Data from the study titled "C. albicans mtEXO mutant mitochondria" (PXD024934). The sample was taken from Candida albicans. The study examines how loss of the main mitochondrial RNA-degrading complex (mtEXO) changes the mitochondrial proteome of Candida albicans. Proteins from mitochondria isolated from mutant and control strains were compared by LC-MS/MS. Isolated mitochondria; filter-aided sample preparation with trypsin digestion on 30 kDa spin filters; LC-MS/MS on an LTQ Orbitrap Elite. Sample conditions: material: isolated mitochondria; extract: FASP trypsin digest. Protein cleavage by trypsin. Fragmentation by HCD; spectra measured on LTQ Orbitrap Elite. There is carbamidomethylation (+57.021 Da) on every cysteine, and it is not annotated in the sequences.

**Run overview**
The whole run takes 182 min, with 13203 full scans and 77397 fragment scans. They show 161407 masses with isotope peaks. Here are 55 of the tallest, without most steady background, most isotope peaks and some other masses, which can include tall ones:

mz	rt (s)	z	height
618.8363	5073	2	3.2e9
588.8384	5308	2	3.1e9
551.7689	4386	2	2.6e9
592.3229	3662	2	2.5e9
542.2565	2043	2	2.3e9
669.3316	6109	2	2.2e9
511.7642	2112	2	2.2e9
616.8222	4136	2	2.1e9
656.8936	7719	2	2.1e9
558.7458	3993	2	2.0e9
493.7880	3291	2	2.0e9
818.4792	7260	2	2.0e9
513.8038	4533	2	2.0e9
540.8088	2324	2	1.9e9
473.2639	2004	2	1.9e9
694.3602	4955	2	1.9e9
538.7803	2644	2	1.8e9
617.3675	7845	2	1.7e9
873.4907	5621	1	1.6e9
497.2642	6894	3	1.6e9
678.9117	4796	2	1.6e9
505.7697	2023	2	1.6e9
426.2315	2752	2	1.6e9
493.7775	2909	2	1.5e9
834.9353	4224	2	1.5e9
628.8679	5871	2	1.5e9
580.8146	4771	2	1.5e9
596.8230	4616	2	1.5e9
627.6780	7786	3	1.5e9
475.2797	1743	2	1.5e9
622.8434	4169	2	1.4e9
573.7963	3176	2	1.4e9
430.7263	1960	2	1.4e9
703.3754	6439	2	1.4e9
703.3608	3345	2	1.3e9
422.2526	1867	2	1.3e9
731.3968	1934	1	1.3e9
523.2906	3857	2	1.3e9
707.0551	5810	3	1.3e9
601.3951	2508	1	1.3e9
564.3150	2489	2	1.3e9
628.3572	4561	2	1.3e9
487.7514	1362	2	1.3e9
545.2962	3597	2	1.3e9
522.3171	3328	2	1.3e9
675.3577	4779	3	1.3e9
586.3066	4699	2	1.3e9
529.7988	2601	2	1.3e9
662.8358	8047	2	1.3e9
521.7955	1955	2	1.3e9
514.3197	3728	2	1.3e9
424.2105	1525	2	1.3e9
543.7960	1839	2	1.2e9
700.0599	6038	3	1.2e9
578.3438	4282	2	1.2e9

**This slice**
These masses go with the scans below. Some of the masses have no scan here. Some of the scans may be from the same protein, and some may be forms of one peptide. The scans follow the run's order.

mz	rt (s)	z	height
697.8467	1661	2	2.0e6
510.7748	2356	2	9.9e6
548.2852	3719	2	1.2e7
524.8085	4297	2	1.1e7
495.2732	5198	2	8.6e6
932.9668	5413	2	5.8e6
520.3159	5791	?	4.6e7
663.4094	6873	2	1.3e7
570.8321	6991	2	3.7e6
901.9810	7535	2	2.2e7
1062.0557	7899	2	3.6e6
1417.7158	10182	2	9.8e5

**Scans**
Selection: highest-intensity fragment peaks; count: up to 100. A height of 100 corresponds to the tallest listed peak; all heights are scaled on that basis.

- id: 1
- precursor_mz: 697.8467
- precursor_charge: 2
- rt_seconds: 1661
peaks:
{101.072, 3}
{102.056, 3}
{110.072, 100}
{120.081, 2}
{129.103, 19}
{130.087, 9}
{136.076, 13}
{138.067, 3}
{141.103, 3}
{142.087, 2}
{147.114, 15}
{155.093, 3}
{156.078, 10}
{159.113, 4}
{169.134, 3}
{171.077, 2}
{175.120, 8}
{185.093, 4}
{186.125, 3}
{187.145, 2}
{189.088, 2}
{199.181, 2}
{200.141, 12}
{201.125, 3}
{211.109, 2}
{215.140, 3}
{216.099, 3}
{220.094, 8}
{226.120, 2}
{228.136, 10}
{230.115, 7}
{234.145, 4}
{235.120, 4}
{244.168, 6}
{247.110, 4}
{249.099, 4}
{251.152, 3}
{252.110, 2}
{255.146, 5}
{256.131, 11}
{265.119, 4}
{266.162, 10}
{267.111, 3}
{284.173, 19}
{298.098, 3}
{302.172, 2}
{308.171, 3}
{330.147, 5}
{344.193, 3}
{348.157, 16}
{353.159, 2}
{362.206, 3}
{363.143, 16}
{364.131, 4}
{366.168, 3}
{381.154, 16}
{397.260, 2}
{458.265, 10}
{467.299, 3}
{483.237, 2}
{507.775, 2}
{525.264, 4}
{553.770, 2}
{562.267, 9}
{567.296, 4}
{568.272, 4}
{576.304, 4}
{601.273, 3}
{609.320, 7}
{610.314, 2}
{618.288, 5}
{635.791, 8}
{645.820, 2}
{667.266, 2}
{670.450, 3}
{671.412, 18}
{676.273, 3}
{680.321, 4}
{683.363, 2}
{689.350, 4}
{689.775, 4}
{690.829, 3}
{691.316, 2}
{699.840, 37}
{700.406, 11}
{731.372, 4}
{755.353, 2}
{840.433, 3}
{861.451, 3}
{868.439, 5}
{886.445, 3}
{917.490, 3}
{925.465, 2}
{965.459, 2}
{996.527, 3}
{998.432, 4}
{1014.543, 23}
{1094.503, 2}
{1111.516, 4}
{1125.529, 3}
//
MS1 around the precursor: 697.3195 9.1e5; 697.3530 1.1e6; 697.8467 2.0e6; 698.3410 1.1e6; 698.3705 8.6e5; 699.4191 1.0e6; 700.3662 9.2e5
Leading candidate: NEHPSNTFAIHK
Est. probability: 99%
Also possible: none close
Interpreted peaks:
| m/z | ion |
|---|---|
| 147.114 | y_1 |
| 284.173 | y_2 |
| 397.260 | y_3 |
| 917.490 | y_8 |
| 1014.543 | y_9 |
| 507.775 | y_9²⁺ |
| 576.304 | y_10²⁺ |
| 381.154 | b_3 |
| 998.432 | b_9 |
| 1111.516 | b_10 |
| 129.103 | y_1-H2O |
| 130.087 | y_1-NH3 |
| 266.162 | y_2-H2O |
| 996.527 | y_9-H2O |
| 567.296 | y_10-H2O²⁺ |
| 363.143 | b_3-H2O |
| 364.131 | b_3-NH3 |
| 1094.503 | b_10-NH3 |
| 216.099 | a_2 |
| 353.159 | a_3 |
| 618.288 | int PSNTFA |
| 102.056 | imm. E |
| 110.072 | imm. H |
| 120.081 | imm. F |

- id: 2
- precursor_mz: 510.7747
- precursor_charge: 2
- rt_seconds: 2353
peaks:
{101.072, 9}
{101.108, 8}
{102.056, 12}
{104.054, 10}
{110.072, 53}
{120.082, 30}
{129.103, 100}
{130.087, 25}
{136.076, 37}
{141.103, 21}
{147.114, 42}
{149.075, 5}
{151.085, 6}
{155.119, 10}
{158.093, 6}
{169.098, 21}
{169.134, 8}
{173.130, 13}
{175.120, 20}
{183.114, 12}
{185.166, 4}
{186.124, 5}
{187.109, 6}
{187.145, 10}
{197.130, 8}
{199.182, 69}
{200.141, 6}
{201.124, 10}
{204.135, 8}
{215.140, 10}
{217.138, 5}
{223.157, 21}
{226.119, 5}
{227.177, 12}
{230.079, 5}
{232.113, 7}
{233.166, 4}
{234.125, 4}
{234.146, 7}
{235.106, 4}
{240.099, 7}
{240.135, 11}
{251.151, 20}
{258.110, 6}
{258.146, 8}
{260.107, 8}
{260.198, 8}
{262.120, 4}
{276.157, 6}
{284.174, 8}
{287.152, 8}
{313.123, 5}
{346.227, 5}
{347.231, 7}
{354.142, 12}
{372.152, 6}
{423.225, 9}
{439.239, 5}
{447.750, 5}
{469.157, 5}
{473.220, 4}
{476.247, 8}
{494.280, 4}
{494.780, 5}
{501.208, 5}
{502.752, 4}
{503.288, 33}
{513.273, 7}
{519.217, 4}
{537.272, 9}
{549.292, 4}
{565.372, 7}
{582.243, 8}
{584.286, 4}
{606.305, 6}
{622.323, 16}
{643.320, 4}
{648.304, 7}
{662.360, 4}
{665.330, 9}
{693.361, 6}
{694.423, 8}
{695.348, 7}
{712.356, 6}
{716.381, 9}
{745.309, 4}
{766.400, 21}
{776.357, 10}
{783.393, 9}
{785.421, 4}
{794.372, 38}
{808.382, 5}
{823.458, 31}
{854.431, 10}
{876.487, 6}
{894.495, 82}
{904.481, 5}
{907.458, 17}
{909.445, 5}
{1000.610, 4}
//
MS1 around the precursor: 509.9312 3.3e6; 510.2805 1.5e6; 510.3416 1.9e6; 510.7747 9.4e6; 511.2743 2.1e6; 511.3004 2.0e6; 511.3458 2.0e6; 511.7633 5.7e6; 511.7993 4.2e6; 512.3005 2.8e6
Leading candidate: IIEQNFEK
Est. probability: 99%
Also possible: none close
Interpreted peaks:
| m/z | ion |
|---|---|
| 147.114 | y_1 |
| 276.157 | y_2 |
| 423.225 | y_3 |
| 537.272 | y_4 |
| 665.330 | y_5 |
| 794.372 | y_6 |
| 907.458 | y_7 |
| 227.177 | b_2 |
| 129.103 | y_1-H2O |
| 130.087 | y_1-NH3 |
| 258.146 | y_2-H2O |
| 648.304 | y_5-NH3 |
| 776.357 | y_6-H2O |
| 199.182 | a_2 |
| 354.142 | int EQN-H2O |
| 372.152 | int EQN |
| 101.072 | imm. Q |
| 101.108 | imm. K |
| 102.056 | imm. E |
| 120.082 | imm. F |
Probably co-isolated: APAAYSDLSK, 2+, precursor 511.76. Ions: b_2 169.098, y_2 234.146, b_3 240.135, y_3 347.231, y_5 549.292, y_6 712.356, y_7 783.393, y_8 854.431

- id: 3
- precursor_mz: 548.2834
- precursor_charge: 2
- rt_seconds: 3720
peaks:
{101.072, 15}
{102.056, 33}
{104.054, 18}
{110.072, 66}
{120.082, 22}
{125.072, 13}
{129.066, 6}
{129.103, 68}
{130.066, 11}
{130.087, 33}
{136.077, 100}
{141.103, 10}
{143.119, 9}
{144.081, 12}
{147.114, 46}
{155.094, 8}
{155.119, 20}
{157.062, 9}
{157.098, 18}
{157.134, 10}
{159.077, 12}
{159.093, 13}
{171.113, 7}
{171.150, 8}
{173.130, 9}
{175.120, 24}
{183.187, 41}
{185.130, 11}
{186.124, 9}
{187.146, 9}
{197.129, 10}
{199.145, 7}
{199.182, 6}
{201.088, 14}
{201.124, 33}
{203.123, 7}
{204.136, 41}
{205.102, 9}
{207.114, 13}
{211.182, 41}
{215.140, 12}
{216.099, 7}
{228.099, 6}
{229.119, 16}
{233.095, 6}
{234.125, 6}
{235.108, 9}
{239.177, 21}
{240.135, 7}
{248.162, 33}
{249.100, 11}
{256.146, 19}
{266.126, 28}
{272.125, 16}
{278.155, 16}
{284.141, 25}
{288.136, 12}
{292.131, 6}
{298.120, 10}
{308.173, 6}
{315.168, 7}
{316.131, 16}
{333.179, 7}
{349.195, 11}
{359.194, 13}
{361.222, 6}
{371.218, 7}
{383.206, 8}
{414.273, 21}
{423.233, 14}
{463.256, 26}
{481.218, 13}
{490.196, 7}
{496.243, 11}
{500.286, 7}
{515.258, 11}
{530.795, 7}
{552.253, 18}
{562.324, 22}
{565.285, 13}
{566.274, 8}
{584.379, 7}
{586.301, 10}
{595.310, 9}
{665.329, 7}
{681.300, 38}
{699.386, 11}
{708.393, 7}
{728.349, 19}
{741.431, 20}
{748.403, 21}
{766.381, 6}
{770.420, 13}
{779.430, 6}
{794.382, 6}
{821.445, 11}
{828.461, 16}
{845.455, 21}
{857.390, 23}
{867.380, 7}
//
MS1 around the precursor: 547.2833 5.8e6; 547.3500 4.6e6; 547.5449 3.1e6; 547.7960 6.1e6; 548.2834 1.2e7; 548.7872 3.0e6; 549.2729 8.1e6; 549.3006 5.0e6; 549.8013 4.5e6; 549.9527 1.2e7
Leading candidate: not identified

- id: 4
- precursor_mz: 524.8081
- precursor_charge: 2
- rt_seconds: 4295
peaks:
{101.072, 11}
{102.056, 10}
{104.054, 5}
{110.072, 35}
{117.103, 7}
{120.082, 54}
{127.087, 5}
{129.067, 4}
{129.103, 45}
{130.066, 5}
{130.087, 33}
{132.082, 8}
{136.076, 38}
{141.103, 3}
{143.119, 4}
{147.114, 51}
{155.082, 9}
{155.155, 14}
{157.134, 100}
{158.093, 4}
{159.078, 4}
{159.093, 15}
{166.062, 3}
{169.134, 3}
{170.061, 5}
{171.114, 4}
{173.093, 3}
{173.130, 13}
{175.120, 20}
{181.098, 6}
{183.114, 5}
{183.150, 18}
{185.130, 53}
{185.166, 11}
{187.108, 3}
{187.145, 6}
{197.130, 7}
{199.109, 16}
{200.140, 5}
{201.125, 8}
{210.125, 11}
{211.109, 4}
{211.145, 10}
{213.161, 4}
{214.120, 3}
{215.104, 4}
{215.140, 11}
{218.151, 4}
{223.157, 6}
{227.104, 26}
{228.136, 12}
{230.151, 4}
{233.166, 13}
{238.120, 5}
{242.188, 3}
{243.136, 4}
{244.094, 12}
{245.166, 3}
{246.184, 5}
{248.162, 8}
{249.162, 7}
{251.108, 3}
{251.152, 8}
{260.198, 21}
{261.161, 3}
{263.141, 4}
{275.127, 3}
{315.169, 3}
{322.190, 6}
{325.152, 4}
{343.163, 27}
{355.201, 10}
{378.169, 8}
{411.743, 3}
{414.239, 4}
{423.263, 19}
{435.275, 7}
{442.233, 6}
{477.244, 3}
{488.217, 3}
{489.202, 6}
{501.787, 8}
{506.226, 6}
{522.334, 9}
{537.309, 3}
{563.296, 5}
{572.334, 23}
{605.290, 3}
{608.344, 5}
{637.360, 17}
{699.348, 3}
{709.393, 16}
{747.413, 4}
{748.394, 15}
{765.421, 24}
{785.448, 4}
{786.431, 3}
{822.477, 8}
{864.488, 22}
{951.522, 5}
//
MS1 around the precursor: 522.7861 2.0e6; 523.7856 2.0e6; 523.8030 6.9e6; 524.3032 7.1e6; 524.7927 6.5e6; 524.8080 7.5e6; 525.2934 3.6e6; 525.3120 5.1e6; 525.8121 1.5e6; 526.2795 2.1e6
Leading candidate: ALVQDVYLK
Est. probability: 99%
Also possible: none close
Interpreted peaks:
| m/z | ion |
|---|---|
| 147.114 | y_1 |
| 260.198 | y_2 |
| 423.263 | y_3 |
| 522.334 | y_4 |
| 637.360 | y_5 |
| 765.421 | y_6 |
| 864.488 | y_7 |
| 185.130 | b_2 |
| 129.103 | y_1-H2O |
| 130.087 | y_1-NH3 |
| 242.188 | y_2-H2O |
| 747.413 | y_6-H2O |
| 748.394 | y_6-NH3 |
| 608.344 | b_6-H2O |
| 157.134 | a_2 |
| 343.163 | int VQD |
| 378.169 | int DVY |
| 442.233 | int VQDV |
| 506.226 | int QDVY |
| 101.072 | imm. Q |
| 136.076 | imm. Y |

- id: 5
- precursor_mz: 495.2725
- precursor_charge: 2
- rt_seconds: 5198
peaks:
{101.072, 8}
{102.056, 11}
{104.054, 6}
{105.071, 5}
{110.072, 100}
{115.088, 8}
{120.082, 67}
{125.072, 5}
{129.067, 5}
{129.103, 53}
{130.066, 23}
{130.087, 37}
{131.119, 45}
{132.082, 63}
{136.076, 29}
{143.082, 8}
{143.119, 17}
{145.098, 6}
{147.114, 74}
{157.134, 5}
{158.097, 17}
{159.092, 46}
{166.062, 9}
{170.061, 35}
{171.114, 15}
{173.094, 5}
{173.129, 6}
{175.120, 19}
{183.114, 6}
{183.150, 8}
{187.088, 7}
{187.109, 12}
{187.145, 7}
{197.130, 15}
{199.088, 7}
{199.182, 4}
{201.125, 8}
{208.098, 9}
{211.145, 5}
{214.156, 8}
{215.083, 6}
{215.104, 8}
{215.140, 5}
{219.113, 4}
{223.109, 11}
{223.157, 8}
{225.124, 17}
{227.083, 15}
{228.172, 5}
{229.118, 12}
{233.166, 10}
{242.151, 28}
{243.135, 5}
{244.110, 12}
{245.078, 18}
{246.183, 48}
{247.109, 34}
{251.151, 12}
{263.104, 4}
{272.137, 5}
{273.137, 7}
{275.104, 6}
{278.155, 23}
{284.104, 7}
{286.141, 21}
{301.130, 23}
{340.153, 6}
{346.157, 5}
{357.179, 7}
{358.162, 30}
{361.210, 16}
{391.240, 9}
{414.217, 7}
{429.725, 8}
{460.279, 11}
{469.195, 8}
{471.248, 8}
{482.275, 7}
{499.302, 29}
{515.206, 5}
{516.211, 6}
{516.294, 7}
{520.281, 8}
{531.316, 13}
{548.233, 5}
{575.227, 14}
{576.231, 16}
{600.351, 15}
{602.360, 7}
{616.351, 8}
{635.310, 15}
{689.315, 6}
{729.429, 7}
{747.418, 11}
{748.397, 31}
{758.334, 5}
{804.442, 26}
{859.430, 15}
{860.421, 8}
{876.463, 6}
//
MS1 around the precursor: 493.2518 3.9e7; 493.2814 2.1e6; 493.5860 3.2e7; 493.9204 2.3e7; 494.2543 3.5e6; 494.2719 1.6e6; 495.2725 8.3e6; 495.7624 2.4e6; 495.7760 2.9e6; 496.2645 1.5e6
Leading candidate: LQIDELMK
Est. probability: 99%
Also possible: none close
Interpreted peaks:
| m/z | ion |
|---|---|
| 147.114 | y_1 |
| 278.155 | y_2 |
| 391.240 | y_3 |
| 520.281 | y_4 |
| 635.310 | y_5 |
| 748.397 | y_6 |
| 876.463 | y_7 |
| 242.151 | b_2 |
| 129.103 | y_1-H2O |
| 130.087 | y_1-NH3 |
| 859.430 | y_7-NH3 |
| 429.725 | y_7-H2O²⁺ |
| 225.124 | b_2-NH3 |
| 214.156 | a_2 |
| 101.072 | imm. Q |
| 102.056 | imm. E |
| 104.054 | imm. M |
Probably co-isolated: WGFTPLNR, 2+, precursor 495.76. Ions: y_1 175.120, b_2 244.110, y_4 499.302, y_5 600.351, y_6 747.418, y_7 804.442

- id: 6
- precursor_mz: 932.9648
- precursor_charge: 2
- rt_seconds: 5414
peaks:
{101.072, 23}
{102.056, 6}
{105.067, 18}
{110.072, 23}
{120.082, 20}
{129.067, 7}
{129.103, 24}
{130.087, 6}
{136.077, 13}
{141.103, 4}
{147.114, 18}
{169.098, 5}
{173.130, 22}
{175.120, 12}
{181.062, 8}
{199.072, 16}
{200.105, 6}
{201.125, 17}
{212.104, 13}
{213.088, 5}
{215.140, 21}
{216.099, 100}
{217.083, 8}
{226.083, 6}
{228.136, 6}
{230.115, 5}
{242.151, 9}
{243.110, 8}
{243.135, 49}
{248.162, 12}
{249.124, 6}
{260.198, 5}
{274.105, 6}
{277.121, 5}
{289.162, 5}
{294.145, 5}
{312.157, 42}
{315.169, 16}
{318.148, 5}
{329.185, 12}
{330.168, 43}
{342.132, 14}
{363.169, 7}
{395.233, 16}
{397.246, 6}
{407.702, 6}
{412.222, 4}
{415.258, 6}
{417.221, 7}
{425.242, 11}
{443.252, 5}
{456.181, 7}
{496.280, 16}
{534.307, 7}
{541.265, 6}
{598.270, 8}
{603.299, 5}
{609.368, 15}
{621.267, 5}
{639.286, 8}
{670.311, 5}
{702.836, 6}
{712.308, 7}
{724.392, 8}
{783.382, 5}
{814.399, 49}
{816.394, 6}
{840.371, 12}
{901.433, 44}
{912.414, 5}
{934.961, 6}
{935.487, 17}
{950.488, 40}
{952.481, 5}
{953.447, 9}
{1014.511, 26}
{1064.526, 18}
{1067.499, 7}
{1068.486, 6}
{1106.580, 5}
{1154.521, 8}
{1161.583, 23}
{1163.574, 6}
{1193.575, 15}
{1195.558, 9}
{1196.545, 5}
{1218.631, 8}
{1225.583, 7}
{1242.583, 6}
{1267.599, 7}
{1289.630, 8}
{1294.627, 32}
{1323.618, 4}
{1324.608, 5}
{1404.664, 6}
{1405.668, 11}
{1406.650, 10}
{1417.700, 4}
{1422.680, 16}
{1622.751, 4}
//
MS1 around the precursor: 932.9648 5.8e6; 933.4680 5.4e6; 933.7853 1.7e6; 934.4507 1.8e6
Leading candidate: IESIQTENPEDLTFTK
Est. probability: 99%
Also possible: none close
Interpreted peaks:
| m/z | ion |
|---|---|
| 147.114 | y_1 |
| 248.162 | y_2 |
| 395.233 | y_3 |
| 496.280 | y_4 |
| 609.368 | y_5 |
| 724.392 | y_6 |
| 950.488 | y_8 |
| 1064.526 | y_9 |
| 1193.575 | y_10 |
| 1294.627 | y_11 |
| 1422.680 | y_12 |
| 243.135 | b_2 |
| 330.168 | b_3 |
| 443.252 | b_4 |
| 129.103 | y_1-H2O |
| 130.087 | y_1-NH3 |
| 1404.664 | y_12-H2O |
| 1405.668 | y_12-NH3 |
| 702.836 | y_12-H2O²⁺ |
| 312.157 | b_3-H2O |
| 425.242 | b_4-H2O |
| 783.382 | b_7-H2O |
| 215.140 | a_2 |
| 415.258 | a_4 |
| 329.185 | int SIQ |
| 342.132 | int PED |
| 101.072 | imm. Q |
| 102.056 | imm. E |
| 120.082 | imm. F |

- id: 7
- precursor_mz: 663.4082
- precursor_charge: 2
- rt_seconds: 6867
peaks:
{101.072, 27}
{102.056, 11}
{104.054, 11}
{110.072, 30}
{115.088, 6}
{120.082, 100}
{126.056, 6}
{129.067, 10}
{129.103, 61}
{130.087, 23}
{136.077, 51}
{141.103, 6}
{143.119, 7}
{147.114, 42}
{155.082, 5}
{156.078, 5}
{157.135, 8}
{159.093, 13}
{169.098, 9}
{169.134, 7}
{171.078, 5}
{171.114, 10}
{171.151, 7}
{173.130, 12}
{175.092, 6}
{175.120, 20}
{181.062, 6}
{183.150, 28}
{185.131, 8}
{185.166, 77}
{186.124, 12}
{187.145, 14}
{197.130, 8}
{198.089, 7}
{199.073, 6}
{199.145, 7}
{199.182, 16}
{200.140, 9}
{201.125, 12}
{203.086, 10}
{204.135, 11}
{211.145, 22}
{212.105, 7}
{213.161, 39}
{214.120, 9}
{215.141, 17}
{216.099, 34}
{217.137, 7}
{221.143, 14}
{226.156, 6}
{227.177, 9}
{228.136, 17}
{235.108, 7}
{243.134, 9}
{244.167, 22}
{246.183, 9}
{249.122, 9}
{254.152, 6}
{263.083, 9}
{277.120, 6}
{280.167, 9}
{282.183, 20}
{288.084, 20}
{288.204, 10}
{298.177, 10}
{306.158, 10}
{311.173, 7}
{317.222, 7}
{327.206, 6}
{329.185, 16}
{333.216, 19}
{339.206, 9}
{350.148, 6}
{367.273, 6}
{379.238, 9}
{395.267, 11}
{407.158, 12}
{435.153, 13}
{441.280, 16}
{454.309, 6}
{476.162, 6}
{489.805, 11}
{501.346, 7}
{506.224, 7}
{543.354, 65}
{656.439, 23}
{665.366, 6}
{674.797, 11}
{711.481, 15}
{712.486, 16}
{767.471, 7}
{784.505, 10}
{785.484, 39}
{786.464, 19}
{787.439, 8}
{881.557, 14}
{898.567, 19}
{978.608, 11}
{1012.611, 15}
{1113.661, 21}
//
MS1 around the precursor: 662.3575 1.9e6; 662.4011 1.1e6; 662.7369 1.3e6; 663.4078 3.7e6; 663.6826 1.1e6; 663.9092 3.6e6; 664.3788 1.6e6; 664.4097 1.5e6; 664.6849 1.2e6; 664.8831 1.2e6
Leading candidate: VLTNLELPLSVK
Est. probability: 99%
Also possible: none close
Interpreted peaks:
| m/z | ion |
|---|---|
| 147.114 | y_1 |
| 246.183 | y_2 |
| 333.216 | y_3 |
| 543.354 | y_5 |
| 656.439 | y_6 |
| 785.484 | y_7 |
| 898.567 | y_8 |
| 1012.611 | y_9 |
| 1113.661 | y_10 |
| 213.161 | b_2 |
| 129.103 | y_1-H2O |
| 130.087 | y_1-NH3 |
| 767.471 | y_7-H2O |
| 185.166 | a_2 |
| 280.167 | int PLS-H2O |
| 298.177 | int PLS |
| 311.173 | int LTN-H2O |
| 329.185 | int LTN |
| 102.056 | imm. E |

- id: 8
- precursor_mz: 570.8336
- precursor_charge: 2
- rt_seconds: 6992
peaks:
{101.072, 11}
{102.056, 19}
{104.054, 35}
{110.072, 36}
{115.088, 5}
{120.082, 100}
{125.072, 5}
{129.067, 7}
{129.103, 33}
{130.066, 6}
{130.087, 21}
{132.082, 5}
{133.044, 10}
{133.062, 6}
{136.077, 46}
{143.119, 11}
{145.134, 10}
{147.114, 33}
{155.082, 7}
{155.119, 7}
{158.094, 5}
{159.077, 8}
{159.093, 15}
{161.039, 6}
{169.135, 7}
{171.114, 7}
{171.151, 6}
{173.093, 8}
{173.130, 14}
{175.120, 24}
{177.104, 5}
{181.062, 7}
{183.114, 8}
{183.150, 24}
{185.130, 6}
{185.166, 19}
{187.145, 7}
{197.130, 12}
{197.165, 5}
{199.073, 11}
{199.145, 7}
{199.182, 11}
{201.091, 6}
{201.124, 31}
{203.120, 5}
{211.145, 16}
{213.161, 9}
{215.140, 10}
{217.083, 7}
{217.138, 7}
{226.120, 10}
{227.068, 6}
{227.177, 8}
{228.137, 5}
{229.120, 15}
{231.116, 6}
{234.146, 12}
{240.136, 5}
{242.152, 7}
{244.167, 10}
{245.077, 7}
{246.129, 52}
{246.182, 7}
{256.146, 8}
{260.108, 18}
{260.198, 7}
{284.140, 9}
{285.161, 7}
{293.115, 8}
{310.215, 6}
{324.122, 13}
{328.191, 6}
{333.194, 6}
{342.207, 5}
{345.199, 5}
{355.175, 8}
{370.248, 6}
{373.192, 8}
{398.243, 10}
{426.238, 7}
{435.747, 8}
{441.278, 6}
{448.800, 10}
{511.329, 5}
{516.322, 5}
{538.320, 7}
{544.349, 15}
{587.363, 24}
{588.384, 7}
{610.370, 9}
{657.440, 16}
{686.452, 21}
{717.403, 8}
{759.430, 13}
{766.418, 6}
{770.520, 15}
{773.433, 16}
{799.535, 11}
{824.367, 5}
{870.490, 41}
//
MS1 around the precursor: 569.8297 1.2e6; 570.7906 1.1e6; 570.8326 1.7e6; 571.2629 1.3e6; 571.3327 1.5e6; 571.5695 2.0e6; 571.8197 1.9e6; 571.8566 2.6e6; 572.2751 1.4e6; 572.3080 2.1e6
Leading candidate: EDPLVLDLVK
Est. probability: 90%
Also possible: none close
Interpreted peaks:
| m/z | ion |
|---|---|
| 147.114 | y_1 |
| 246.182 | y_2 |
| 686.452 | y_6 |
| 799.535 | y_7 |
| 448.800 | y_8²⁺ |
| 245.077 | b_2 |
| 129.103 | y_1-H2O |
| 130.087 | y_1-NH3 |
| 227.068 | b_2-H2O |
| 324.122 | b_3-H2O |
| 102.056 | a_1 |
| 217.083 | a_2 |

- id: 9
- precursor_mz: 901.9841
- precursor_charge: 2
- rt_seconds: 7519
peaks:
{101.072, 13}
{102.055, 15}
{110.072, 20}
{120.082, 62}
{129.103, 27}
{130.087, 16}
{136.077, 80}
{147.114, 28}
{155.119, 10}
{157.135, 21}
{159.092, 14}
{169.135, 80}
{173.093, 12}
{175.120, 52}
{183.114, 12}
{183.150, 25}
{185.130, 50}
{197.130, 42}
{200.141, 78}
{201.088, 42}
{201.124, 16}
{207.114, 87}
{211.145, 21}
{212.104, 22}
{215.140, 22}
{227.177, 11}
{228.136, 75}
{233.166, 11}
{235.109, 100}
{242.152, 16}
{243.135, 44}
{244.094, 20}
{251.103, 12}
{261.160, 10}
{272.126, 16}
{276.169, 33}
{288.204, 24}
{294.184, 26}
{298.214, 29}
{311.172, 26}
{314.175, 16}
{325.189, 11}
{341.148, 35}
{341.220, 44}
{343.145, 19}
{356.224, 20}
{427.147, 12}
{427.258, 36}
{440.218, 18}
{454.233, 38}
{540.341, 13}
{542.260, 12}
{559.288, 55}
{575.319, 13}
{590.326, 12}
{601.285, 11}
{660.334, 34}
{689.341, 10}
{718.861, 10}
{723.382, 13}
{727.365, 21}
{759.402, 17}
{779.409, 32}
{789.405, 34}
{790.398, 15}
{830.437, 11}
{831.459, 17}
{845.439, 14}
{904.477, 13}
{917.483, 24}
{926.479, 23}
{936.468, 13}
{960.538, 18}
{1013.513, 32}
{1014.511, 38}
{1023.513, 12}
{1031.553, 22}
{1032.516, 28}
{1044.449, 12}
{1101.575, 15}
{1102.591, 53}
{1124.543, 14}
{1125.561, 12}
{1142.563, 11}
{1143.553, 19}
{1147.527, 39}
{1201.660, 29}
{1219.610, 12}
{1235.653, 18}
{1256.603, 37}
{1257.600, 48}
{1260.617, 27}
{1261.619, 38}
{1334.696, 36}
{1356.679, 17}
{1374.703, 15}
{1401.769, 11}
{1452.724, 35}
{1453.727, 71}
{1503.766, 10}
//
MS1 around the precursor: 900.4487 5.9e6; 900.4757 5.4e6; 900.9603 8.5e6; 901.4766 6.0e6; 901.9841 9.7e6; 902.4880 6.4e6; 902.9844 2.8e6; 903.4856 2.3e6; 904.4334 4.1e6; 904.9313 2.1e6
Leading candidate: NLIQPLTSFPDDITTK
Est. probability: 99%
Also possible: none close
Interpreted peaks:
| m/z | ion |
|---|---|
| 147.114 | y_1 |
| 789.405 | y_7 |
| 936.468 | y_8 |
| 1023.513 | y_9 |
| 1124.543 | y_10 |
| 1334.696 | y_12 |
| 228.136 | b_2 |
| 341.220 | b_3 |
| 129.103 | y_1-H2O |
| 130.087 | y_1-NH3 |
| 1219.610 | y_11-H2O |
| 779.409 | y_14-H2O²⁺ |
| 200.141 | a_2 |
| 101.072 | imm. Q |
| 120.082 | imm. F |

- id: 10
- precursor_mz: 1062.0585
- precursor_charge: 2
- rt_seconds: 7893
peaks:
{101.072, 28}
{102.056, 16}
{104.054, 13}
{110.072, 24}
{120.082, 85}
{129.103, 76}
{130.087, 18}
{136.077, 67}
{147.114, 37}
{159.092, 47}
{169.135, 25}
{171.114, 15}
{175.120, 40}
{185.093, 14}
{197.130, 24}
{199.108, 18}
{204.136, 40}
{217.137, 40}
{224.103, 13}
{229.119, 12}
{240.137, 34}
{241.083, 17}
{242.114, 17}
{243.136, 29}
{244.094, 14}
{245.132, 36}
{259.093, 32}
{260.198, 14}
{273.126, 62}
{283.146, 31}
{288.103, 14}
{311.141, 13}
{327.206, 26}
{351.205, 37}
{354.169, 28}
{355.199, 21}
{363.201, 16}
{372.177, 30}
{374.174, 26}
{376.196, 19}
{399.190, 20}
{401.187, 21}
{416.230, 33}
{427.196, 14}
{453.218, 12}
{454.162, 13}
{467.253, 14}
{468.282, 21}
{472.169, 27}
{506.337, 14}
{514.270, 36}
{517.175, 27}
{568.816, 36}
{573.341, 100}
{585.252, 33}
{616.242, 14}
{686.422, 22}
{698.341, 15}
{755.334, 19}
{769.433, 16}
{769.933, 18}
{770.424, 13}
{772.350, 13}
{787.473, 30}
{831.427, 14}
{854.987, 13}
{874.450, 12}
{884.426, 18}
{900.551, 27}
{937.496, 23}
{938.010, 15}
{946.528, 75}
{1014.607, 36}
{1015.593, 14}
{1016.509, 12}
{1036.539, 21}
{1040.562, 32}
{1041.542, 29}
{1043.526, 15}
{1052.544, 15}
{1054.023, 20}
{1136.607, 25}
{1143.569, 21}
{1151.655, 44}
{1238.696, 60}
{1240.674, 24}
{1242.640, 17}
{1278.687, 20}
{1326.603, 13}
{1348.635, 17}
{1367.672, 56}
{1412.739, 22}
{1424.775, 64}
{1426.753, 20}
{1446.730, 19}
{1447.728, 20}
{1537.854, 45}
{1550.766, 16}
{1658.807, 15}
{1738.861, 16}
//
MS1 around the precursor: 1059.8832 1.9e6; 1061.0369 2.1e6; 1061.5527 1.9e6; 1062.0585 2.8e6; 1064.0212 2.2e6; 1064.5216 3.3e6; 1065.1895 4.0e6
Leading candidate: DDPSGILWSHNLTLPISTR picked at isotope +1
Est. probability: 99%
Also possible: none close
Interpreted peaks:
| m/z | ion |
|---|---|
| 175.120 | y_1 |
| 363.201 | y_3 |
| 573.341 | y_5 |
| 686.422 | y_6 |
| 787.473 | y_7 |
| 900.551 | y_8 |
| 1014.607 | y_9 |
| 1151.655 | y_10 |
| 1238.696 | y_11 |
| 1424.775 | y_12 |
| 1537.854 | y_13 |
| 769.433 | y_13²⁺ |
| 946.528 | y_17²⁺ |
| 472.169 | b_5 |
| 585.252 | b_6 |
| 698.341 | b_7 |
| 884.426 | b_8 |
| 938.010 | y_17-NH3²⁺ |
| 454.162 | b_5-H2O |
| 1052.544 | parent-H2O²⁺ |
| 224.103 | int PSG-H2O |
| 242.114 | int PSG |
| 355.199 | int PSGI |
| 468.282 | int PSGIL |
| 110.072 | imm. H |
| 159.092 | imm. W |
| 769.933 | y_13²⁺ M+1 |

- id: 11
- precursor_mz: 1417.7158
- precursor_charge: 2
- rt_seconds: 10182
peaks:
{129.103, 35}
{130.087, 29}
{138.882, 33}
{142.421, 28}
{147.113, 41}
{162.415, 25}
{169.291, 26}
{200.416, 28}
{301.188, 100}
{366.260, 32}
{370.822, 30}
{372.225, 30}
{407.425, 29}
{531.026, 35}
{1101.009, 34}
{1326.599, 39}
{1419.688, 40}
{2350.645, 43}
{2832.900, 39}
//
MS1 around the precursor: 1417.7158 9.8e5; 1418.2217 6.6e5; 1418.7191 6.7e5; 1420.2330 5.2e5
Leading candidate: no peptide assigned

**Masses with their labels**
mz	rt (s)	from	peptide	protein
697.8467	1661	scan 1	NEHPSNTFAIHK	UTP22
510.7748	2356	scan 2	IIEQNFEK	UTP22
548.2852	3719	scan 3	unknown	-
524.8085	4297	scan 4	ALVQDVYLK	UTP22
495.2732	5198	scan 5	LQIDELMK	UTP22
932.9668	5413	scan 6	IESIQTENPEDLTFTK	UTP22
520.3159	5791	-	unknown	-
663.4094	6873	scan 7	VLTNLELPLSVK	UTP22
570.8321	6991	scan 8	EDPLVLDLVK	UTP22
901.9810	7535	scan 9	NLIQPLTSFPDDITTK	UTP22
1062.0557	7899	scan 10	DDPSGILWSHNLTLPISTR picked at isotope +1	UTP22
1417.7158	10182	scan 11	unknown	-

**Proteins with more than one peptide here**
- Scans 1, 2, 4, 5, 6, 7, 8, 9 and 10: 9 peptides of U3 small nucleolar RNA-associated protein 22 (UTP22, A0A1D8PGM4). These scans cover residues 102-109, 264-279, 558-569, 705-716, 838-846, 934-943, 963-970, 989-1007 and 1065-1080 of its 1175 residues.